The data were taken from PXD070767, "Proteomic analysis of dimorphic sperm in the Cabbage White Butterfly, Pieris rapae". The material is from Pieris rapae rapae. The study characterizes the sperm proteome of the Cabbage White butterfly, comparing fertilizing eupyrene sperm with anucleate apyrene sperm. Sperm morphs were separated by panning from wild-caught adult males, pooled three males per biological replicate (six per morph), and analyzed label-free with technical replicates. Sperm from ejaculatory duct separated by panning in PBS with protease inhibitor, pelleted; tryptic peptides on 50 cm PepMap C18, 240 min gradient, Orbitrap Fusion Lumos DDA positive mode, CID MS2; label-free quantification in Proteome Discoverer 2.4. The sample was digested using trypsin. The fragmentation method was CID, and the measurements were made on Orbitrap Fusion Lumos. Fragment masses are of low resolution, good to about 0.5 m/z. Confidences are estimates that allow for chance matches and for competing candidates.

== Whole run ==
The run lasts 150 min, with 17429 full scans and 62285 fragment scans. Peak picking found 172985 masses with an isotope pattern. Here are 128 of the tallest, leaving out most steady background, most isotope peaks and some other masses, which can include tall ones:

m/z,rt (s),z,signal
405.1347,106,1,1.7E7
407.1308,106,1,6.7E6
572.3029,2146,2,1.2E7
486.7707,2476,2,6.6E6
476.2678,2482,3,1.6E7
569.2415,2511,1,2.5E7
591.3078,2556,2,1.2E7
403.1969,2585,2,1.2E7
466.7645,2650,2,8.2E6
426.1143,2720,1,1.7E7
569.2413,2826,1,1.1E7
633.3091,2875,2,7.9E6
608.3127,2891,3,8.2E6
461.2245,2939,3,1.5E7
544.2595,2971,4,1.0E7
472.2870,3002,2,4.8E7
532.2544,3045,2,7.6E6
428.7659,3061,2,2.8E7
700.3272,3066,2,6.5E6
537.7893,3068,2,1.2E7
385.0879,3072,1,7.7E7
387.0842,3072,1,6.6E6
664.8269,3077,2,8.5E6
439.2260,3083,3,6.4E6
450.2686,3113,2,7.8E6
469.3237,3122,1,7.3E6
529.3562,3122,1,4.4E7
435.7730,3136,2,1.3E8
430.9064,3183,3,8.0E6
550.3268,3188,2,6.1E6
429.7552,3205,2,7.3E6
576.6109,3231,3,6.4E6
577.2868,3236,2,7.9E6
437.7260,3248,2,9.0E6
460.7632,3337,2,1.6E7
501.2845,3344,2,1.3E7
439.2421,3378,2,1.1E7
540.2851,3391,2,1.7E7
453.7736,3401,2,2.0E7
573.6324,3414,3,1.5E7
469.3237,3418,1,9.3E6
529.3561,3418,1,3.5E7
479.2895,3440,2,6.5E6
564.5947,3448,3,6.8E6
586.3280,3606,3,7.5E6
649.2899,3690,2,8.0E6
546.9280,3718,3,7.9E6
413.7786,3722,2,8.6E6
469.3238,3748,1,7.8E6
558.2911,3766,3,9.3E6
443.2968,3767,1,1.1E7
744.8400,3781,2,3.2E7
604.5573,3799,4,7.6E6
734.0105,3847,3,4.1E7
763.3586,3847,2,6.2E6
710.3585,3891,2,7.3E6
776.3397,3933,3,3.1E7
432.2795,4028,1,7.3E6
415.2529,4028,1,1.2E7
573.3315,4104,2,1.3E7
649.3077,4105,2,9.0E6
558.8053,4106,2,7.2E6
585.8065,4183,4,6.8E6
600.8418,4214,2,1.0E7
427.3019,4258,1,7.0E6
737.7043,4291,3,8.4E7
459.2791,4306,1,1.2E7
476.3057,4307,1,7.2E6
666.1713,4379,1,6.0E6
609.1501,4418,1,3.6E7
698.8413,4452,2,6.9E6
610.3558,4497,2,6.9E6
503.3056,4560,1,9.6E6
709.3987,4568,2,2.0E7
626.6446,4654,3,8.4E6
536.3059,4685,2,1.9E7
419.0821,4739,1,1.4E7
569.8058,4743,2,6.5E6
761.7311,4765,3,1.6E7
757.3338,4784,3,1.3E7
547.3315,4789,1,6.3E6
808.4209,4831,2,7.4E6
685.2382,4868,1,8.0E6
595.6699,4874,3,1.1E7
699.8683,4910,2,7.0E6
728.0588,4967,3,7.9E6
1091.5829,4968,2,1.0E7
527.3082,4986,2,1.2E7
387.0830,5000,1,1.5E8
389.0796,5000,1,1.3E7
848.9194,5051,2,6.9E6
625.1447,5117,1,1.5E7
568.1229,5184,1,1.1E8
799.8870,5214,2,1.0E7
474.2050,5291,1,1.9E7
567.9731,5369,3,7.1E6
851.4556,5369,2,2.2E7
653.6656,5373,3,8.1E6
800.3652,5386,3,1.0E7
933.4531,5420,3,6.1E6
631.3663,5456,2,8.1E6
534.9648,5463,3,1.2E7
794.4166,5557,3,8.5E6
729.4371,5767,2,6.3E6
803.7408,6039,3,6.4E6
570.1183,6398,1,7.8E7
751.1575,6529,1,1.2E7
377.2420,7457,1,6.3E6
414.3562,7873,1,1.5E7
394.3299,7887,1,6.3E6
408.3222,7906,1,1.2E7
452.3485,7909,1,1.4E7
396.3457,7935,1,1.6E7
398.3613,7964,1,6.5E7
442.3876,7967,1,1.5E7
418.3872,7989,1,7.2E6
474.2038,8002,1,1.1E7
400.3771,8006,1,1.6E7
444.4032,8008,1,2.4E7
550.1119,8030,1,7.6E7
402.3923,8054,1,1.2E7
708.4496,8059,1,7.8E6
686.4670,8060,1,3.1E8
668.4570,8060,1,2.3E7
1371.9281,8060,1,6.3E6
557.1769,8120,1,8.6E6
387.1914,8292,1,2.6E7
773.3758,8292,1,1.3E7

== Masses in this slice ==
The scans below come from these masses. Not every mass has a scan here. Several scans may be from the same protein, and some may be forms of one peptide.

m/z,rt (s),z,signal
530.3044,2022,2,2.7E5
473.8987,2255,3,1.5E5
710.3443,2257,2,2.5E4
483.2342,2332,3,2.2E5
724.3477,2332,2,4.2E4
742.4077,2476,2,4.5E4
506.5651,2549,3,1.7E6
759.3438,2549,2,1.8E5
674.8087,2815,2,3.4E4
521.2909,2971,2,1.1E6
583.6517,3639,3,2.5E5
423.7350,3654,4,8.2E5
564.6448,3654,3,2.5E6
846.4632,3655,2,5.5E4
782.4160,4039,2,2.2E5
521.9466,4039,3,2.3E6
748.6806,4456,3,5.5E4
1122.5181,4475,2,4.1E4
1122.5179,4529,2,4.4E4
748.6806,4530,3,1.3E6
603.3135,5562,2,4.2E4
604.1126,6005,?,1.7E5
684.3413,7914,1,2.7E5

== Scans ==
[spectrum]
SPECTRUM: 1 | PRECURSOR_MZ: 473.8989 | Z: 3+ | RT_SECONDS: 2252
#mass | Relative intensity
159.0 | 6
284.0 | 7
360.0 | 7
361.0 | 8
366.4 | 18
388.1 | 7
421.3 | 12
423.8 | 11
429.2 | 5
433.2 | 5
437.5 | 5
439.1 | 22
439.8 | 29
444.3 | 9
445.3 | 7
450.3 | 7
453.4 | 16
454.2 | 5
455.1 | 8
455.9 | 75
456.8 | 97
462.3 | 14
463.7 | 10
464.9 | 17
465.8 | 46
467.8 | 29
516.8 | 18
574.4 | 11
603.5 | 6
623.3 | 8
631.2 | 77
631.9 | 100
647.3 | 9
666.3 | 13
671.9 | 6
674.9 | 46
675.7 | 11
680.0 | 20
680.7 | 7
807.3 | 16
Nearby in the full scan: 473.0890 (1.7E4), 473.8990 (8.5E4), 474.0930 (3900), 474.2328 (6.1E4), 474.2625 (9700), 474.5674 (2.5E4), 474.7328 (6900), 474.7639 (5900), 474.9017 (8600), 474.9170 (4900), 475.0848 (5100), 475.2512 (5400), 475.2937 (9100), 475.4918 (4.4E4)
Shortlist:
1. ASNDWDSQQLKK, probability 0.99
From: Uncharacterized protein (PMACD_LOCUS10256, A0A821UDV4, Pieris macdunnoughi)
Peak labels:
ion	m/z
y6++	366.4
b4	388.1
y10+++	421.3
y7++	423.8
y11+++	450.3
y8++ or b9++	516.8
y9++	574.4
y10++	631.2
y11++	674.9

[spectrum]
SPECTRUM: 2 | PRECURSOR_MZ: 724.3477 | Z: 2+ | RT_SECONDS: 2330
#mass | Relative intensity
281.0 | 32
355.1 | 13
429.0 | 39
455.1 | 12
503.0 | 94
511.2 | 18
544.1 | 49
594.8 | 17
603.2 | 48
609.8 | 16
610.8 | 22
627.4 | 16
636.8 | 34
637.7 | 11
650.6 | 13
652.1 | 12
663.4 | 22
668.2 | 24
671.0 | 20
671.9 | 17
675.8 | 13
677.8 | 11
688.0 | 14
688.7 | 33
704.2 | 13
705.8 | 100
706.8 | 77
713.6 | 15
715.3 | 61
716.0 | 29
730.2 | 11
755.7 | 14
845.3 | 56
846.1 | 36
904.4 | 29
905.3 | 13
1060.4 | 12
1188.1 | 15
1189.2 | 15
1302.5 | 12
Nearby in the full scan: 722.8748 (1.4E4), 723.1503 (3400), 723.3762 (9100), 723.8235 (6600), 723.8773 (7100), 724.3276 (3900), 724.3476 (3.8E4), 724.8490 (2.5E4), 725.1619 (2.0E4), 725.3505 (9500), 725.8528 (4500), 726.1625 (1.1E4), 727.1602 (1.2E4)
Shortlist:
1. RASNDWDSQQLK, probability 0.99
From: Uncharacterized protein (PMACD_LOCUS10256, A0A821UDV4, Pieris macdunnoughi)
Peak labels:
ion	m/z
b4	429.0
b5	544.1
b10++	594.8
y5	603.2
y10++	610.8
parent-H2O++	715.3
b6	730.2
b7	845.3
y7	904.4
y7 iso1	905.3
b9	1060.4

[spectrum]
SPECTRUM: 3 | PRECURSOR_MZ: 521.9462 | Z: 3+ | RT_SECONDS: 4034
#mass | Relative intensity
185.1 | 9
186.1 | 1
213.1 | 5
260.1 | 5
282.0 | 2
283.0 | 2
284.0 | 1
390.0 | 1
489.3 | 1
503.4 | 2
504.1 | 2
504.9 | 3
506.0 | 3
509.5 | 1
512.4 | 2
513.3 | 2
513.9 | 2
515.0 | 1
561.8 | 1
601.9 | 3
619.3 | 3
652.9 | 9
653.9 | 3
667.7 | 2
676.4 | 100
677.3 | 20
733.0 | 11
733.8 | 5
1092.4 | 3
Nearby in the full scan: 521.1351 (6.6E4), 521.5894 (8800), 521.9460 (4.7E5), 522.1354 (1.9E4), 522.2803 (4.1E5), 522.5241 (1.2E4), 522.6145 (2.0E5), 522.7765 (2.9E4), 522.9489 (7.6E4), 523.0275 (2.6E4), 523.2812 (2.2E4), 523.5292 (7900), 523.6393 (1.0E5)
Shortlist:
1. VINDEITKFEDLK, probability 0.99
From: Uncharacterized protein (PMACD_LOCUS10256, A0A821UDV4, Pieris macdunnoughi)
Peak labels:
ion	m/z
a2	185.1
b2	213.1
y2	260.1
y10++	619.3
b11++	652.9
y11++	676.4
y12++	733.0

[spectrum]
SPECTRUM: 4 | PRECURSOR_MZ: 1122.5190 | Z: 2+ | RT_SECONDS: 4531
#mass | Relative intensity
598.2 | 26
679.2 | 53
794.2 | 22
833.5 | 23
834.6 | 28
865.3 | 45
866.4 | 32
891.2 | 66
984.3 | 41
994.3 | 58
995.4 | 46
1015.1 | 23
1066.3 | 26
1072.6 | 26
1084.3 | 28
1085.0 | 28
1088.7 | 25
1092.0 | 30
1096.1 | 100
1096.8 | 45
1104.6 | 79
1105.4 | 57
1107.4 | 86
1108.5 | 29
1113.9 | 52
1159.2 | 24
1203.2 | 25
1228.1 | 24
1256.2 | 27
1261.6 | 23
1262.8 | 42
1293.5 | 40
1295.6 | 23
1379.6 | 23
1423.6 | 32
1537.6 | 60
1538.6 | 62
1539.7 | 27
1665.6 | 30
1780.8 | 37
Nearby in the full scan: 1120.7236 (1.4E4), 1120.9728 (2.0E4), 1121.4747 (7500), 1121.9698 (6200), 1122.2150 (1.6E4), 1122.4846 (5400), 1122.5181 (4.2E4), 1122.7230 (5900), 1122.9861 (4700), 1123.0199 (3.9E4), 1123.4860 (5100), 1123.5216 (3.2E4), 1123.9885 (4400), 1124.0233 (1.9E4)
Shortlist:
1. NYGEDKDESVIEADVEYLR, probability 0.99
From: Uncharacterized protein (PMACD_LOCUS10256, A0A821UDV4, Pieris macdunnoughi)
Peak labels:
ion	m/z
y5	679.2
y6 or a7	794.2
y14++	833.5
y7	865.3
y7 iso1	866.4
y15++	891.2
y17++	984.3
y8	994.3
y8 iso1	995.4
y9	1107.4
y9 iso1	1108.5
y11	1293.5
b12	1379.6
y13	1537.6
y13 iso1	1538.6
y14	1665.6
y15	1780.8

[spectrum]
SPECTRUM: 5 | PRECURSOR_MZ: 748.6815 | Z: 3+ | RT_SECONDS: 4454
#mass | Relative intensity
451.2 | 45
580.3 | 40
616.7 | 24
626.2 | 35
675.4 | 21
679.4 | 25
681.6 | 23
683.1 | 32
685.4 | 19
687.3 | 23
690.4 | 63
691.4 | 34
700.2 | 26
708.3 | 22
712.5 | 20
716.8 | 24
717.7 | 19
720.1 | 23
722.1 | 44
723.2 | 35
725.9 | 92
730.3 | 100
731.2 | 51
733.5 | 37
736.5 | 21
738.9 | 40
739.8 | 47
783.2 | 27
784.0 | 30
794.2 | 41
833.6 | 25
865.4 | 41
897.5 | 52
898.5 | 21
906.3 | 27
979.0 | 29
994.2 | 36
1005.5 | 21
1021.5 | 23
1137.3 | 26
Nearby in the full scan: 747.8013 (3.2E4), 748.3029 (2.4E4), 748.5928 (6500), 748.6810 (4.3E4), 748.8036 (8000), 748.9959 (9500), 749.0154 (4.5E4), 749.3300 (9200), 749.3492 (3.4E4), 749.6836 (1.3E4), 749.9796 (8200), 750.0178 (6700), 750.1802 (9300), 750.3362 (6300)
The same neutral mass as scan 4, at another charge. Recurring here: that scan's y5, y7, y8 and y14++.
Shortlist:
1. NYGEDKDESVIEADVEYLR, probability 0.99
From: Uncharacterized protein (PMACD_LOCUS10256, A0A821UDV4, Pieris macdunnoughi)
Peak labels:
ion	m/z
y3	451.2
y4	580.3
b11-H2O++	616.7
b11++	626.2
y5	679.4
b12++	690.4
b13-H2O++	716.8
b13++	725.9
b14++	783.2
y6	794.2
y14++	833.6
y7	865.4
b16++	897.5
b17++	979.0
y8	994.2
b10	1137.3

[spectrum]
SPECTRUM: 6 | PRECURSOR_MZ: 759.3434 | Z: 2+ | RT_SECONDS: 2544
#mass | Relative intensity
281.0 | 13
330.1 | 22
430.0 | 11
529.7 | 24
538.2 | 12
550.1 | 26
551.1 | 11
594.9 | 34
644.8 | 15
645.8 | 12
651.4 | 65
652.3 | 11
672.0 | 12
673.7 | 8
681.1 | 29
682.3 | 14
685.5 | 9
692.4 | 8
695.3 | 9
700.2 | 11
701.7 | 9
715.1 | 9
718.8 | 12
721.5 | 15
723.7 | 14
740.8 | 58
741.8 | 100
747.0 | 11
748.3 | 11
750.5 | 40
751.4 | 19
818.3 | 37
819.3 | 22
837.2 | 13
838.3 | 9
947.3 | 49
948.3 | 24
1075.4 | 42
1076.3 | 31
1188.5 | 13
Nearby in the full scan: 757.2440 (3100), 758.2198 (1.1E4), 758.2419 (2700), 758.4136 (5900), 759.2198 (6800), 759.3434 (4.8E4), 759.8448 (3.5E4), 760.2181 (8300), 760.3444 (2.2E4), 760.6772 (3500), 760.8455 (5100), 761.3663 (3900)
Shortlist:
1. SELIQEHMC[Carbamidomethyl]NTR, probability 0.99
From: Uncharacterized protein (PMACD_LOCUS10256, A0A821UDV4, Pieris macdunnoughi)
Peak labels:
ion	m/z
b3	330.1
y8++	538.2
y4	550.1
y4 iso1	551.1
y9++	594.9
y10++	651.4
y5	681.1
b6	700.2
parent-H2O++	750.5
y6	818.3
y6 iso1	819.3
b7	837.2
b7 iso1	838.3
y7	947.3
y7 iso1	948.3
y8	1075.4
y8 iso1	1076.3
y9	1188.5

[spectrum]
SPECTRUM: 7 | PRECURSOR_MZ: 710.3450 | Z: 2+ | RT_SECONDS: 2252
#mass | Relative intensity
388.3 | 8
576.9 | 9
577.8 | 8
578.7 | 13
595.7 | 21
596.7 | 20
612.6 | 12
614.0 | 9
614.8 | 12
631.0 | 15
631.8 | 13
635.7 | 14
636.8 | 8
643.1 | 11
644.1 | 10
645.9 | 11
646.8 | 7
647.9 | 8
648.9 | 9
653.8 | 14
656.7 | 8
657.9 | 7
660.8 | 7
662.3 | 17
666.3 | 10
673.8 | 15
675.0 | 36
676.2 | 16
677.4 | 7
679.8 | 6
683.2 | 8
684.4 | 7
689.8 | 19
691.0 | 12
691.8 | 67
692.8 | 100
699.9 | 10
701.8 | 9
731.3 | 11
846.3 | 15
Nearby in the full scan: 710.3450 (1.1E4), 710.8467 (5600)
Shortlist:
1. ASNDWDSQQLKK, probability 0.98
From: Uncharacterized protein (PMACD_LOCUS10256, A0A821UDV4, Pieris macdunnoughi)
Peak labels:
ion	m/z
y3	388.3
y11++	675.0
y6	731.3
y7	846.3

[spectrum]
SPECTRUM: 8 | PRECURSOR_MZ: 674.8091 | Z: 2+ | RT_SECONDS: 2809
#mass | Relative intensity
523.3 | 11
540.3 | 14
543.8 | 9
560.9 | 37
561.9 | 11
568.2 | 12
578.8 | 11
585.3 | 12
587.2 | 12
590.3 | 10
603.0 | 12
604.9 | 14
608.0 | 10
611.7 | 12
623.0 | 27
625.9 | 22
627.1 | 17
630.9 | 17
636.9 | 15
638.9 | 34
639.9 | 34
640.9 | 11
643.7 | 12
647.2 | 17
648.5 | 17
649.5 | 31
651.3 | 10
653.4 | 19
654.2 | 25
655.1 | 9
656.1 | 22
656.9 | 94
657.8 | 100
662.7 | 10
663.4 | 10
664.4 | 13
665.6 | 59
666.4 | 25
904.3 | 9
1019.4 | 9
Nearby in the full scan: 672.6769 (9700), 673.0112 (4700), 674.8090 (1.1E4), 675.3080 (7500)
Shortlist:
1. [Carbamidomethyl]-ASNDWDSQQLK, probability 0.35
2. something else, probability 0.65
From: Uncharacterized protein (PMACD_LOCUS10256, A0A821UDV4, Pieris macdunnoughi), if the peptide is right
Peak labels:
ion	m/z
y5-H2O	585.3
parent-H2O++	665.6
y7	904.3
y8	1019.4

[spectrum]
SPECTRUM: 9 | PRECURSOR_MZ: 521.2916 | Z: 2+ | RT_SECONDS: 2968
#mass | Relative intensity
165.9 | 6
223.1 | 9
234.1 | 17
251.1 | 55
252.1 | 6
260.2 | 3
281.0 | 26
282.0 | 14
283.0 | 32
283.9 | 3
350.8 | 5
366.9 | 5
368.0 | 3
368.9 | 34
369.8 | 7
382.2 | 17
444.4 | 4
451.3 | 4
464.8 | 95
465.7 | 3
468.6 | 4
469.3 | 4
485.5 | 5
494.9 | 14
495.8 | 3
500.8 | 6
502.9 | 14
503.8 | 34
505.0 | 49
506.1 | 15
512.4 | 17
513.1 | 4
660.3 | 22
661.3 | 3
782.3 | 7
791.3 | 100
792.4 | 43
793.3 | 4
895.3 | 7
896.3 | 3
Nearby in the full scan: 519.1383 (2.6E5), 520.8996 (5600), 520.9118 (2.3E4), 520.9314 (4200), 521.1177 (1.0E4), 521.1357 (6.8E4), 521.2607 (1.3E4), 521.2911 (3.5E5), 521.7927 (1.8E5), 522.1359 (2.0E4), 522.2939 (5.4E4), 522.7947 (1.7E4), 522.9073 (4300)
Shortlist:
1. IHMSEAILK, probability 0.99
From: Uncharacterized protein (PMACD_LOCUS10256, A0A821UDV4, Pieris macdunnoughi)
Peak labels:
ion	m/z
a2	223.1
b2-NH3	234.1
b2	251.1
y2	260.2
b3	382.2
y4	444.4
b4-H2O	451.3
y8++	464.8
parent-H2O++	512.4
y6	660.3
y6 iso1	661.3
b7	782.3
y7	791.3
y7 iso1	792.4
b8	895.3
b8 iso1	896.3

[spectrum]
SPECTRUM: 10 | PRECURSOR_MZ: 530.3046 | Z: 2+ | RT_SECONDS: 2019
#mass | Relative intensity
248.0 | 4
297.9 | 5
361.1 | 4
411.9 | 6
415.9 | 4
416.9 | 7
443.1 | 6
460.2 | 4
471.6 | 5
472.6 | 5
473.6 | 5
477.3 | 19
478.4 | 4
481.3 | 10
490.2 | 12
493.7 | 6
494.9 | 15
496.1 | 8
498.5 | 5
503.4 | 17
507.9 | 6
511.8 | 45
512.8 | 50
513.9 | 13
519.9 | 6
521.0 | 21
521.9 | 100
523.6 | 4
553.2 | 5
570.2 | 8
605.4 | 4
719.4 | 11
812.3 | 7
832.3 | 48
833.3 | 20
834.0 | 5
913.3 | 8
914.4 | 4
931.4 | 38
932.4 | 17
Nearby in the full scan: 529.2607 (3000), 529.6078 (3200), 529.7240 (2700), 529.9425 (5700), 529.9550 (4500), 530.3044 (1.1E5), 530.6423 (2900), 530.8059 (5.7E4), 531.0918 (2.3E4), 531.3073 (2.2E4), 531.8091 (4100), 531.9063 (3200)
Shortlist:
1. KVINDEITK, probability 0.99
From: Uncharacterized protein (PMACD_LOCUS10256, A0A821UDV4, Pieris macdunnoughi)
Peak labels:
ion	m/z
y2	248.0
y3	361.1
y4	490.2
parent-H2O++	521.0
b5-NH3	553.2
b5	570.2
y6	719.4
b7	812.3
y7	832.3
y7 iso1	833.3
b8	913.3
y8	931.4
y8 iso1	932.4

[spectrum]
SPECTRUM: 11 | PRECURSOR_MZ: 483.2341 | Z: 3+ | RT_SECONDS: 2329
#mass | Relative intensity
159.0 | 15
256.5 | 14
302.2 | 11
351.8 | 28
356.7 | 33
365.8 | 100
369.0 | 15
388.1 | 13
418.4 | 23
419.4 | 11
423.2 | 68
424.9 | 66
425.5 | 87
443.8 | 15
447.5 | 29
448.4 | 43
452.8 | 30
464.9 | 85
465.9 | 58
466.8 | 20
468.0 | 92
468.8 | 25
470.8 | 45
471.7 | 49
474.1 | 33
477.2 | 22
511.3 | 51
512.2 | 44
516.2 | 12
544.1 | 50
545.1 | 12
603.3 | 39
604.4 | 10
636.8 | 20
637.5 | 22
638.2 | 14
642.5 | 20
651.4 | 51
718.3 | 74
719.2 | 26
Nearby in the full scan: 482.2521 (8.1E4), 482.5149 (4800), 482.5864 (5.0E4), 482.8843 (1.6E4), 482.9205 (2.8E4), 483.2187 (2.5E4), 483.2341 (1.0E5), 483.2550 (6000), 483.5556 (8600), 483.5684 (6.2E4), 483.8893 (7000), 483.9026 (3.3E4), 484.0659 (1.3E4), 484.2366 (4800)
Shortlist:
1. RASNDWDSQQLK, probability 0.99
From: Uncharacterized protein (PMACD_LOCUS10256, A0A821UDV4, Pieris macdunnoughi)
Peak labels:
ion	m/z
Imm-W	159.0
y5++	302.2
b6++	365.8
y3	388.1
b7++	423.2
y7-H2O++	443.8
y7++	452.8
parent-H2O+++	477.2
y4	516.2
b5	544.1
b5 iso1	545.1
y5	603.3
y5 iso1	604.4
b11++	651.4
y6	718.3
y6 iso1	719.2

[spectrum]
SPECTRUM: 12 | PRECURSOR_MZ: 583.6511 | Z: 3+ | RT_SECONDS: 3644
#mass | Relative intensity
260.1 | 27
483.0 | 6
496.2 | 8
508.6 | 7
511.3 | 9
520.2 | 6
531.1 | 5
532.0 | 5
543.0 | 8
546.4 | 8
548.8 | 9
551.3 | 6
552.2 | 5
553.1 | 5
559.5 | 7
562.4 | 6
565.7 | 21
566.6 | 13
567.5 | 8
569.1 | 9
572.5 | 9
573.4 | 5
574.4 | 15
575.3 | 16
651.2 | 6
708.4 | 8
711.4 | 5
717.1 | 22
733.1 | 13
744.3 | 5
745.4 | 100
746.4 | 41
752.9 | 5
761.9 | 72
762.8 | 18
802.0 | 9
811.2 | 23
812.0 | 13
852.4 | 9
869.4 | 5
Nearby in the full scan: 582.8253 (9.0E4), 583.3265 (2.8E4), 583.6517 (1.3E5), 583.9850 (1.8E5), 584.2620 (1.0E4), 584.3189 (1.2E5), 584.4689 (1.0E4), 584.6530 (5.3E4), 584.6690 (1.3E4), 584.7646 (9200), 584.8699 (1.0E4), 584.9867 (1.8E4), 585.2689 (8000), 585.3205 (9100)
Shortlist:
1. [Carbamidomethyl]-KVINDEITKFEDLK, probability 0.25
2. something else, probability 0.75
From: Uncharacterized protein (PMACD_LOCUS10256, A0A821UDV4, Pieris macdunnoughi), if the peptide is right
Peak labels:
ion	m/z
y2	260.1
y5	651.2
y12++	733.1
b12++	745.4
b13++	802.0
b7	869.4

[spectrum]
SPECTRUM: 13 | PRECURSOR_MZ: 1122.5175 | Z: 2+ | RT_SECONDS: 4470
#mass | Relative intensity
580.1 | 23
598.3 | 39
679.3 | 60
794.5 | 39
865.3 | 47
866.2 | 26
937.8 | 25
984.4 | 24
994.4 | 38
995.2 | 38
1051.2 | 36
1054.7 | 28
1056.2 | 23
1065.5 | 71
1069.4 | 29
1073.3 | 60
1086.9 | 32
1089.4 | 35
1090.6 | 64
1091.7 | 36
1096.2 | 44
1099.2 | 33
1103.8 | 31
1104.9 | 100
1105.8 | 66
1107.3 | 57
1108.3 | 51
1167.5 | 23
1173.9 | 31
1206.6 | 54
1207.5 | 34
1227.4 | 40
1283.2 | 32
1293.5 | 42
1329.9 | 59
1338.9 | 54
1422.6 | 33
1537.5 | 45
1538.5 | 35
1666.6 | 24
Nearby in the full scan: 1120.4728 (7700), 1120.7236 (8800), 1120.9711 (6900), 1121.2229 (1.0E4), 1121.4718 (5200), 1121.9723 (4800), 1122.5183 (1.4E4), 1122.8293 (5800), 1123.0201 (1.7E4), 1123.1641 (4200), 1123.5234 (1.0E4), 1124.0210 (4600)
The same neutral mass as scan 5, at another charge and at about the same time. The peaks in common include scan 5's y4, y5, y6, y7 and y8.
Shortlist:
1. NYGEDKDESVIEADVEYLR, probability 0.99
From: Uncharacterized protein (PMACD_LOCUS10256, A0A821UDV4, Pieris macdunnoughi)
Peak labels:
ion	m/z
y4	580.1
y5	679.3
y6	794.5
y7	865.3
y7 iso1	866.2
y17++	984.4
y8	994.4
y18++	1065.5
y9	1107.3
y9 iso1	1108.3
y10	1206.6
y10 iso1	1207.5
y11	1293.5
y12	1422.6
y13	1537.5
y13 iso1	1538.5

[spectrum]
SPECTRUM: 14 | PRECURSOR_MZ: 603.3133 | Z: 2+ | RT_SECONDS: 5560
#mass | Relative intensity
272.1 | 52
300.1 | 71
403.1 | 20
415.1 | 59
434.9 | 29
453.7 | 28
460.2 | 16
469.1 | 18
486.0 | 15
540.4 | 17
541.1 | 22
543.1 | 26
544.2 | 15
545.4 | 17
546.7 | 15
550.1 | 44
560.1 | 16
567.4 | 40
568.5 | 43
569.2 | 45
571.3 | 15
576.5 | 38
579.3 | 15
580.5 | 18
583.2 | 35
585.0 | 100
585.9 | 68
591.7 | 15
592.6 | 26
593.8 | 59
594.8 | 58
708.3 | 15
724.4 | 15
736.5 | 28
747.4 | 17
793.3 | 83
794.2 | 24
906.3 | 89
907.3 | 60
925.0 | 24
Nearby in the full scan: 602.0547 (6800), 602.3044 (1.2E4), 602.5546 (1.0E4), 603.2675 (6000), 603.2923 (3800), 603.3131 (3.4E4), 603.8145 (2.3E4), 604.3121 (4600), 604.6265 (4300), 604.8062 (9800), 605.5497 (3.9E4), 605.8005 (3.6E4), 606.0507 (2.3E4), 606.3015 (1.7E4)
Shortlist:
1. WLIGWFNNR, probability 0.99
From: Uncharacterized protein (PMACD_LOCUS10256, A0A821UDV4, Pieris macdunnoughi)
Peak labels:
ion	m/z
a2	272.1
b2	300.1
y3	403.1
y7++	453.7
y4	550.1
y6	793.3
y6 iso1	794.2
y7	906.3
y7 iso1	907.3

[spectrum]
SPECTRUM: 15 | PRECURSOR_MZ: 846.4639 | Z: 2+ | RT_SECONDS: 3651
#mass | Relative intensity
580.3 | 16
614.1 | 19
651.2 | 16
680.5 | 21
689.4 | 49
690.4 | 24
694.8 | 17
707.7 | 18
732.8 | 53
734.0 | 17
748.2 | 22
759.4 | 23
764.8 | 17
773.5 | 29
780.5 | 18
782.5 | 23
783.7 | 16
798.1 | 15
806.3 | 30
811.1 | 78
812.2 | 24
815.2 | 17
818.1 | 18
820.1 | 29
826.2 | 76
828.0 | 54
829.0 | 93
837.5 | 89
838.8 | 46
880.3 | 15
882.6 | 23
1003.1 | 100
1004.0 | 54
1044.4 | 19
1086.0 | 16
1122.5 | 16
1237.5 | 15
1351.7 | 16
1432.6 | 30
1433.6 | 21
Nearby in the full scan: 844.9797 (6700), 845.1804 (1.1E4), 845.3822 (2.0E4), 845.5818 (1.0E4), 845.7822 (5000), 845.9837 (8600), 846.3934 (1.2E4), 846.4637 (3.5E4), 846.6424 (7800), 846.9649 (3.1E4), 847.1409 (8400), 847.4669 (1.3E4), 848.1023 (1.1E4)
Compared with scan 10, this peptide measures about 632.32 Da heavier. Moved by the same mass: that scan's y2 to 880.3 (y7 here), y4 to 1122.5 (y9 here), y6 to 1351.7 (y11 here).
Shortlist:
1. KVINDEITKFEDLK, probability 0.99
From: Uncharacterized protein (PMACD_LOCUS10256, A0A821UDV4, Pieris macdunnoughi)
Peak labels:
ion	m/z
y5	651.2
y12++	732.8
b13++ or y13-H2O++	773.5
y13++	782.5
parent-H2O++	837.5
y7	880.3
y9	1122.5
y10	1237.5
y11	1351.7
b12	1432.6
b12 iso1	1433.6

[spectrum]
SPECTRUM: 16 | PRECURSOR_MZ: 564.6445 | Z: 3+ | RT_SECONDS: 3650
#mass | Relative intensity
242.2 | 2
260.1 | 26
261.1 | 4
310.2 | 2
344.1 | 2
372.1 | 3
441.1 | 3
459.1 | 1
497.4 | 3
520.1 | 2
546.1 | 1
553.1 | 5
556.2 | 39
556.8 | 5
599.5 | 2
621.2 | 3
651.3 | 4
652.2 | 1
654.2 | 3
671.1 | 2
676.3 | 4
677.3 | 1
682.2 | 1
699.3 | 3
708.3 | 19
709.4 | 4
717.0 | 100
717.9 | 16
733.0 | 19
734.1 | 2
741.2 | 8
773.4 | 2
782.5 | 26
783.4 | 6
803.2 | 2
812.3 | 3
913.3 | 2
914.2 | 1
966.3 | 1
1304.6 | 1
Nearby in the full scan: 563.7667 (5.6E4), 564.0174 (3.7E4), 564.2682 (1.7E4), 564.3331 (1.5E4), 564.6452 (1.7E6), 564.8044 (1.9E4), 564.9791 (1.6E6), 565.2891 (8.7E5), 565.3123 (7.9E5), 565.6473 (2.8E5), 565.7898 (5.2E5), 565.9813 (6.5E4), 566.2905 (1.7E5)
The same neutral mass as scan 15, in a different charge state and at about the same time. Recurring here: that scan's y5, y12++ and y13++.
Shortlist:
1. KVINDEITKFEDLK, probability 0.99
From: Uncharacterized protein (PMACD_LOCUS10256, A0A821UDV4, Pieris macdunnoughi)
Peak labels:
ion	m/z
y2-H2O	242.2
y2	260.1
y7++	441.1
y8++	497.4
y5	651.3
y5 iso1	652.2
y11++	676.3
b6	699.3
b12-NH3++ or b12-H2O++	708.3
b12++	717.0
y12++	733.0
y13++	782.5
b7	812.3
b8	913.3
b8 iso1	914.2

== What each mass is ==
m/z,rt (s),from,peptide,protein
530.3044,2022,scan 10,KVINDEITK,Uncharacterized protein (A0A821UDV4)
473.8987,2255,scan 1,ASNDWDSQQLKK,Uncharacterized protein (A0A821UDV4)
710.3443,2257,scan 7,ASNDWDSQQLKK,Uncharacterized protein (A0A821UDV4)
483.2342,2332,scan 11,RASNDWDSQQLK,Uncharacterized protein (A0A821UDV4)
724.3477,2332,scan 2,RASNDWDSQQLK,Uncharacterized protein (A0A821UDV4)
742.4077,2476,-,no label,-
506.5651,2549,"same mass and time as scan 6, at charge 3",SELIQEHMC[Carbamidomethyl]NTR,Uncharacterized protein (A0A821UDV4)
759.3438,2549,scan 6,SELIQEHMC[Carbamidomethyl]NTR,Uncharacterized protein (A0A821UDV4)
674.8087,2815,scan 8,[Carbamidomethyl]-ASNDWDSQQLK (only a guess),"Uncharacterized protein (A0A821UDV4), if the peptide is right"
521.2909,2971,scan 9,IHMSEAILK,Uncharacterized protein (A0A821UDV4)
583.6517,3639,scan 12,[Carbamidomethyl]-KVINDEITKFEDLK (only a guess),"Uncharacterized protein (A0A821UDV4), if the peptide is right"
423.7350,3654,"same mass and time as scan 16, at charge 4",KVINDEITKFEDLK,Uncharacterized protein (A0A821UDV4)
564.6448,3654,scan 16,KVINDEITKFEDLK,Uncharacterized protein (A0A821UDV4)
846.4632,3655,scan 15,KVINDEITKFEDLK,Uncharacterized protein (A0A821UDV4)
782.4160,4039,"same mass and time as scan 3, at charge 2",VINDEITKFEDLK,Uncharacterized protein (A0A821UDV4)
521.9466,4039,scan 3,VINDEITKFEDLK,Uncharacterized protein (A0A821UDV4)
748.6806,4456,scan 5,NYGEDKDESVIEADVEYLR,Uncharacterized protein (A0A821UDV4)
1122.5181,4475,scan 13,NYGEDKDESVIEADVEYLR,Uncharacterized protein (A0A821UDV4)
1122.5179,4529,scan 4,NYGEDKDESVIEADVEYLR,Uncharacterized protein (A0A821UDV4)
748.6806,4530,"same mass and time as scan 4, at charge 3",NYGEDKDESVIEADVEYLR,Uncharacterized protein (A0A821UDV4)
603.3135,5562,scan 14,WLIGWFNNR,Uncharacterized protein (A0A821UDV4)
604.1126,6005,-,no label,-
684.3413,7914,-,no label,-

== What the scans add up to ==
- Scans 1, 2, 3, 4, 5, 6, 7, 9, 10, 11, 13, 14, 15 and 16: 9 peptides of Uncharacterized protein (PMACD_LOCUS10256, A0A821UDV4, Pieris macdunnoughi). These scans cover residues 311-323, 370-378, 383-401 and 405-439 of its 549 residues. Scans 8 and 12 may belong here too.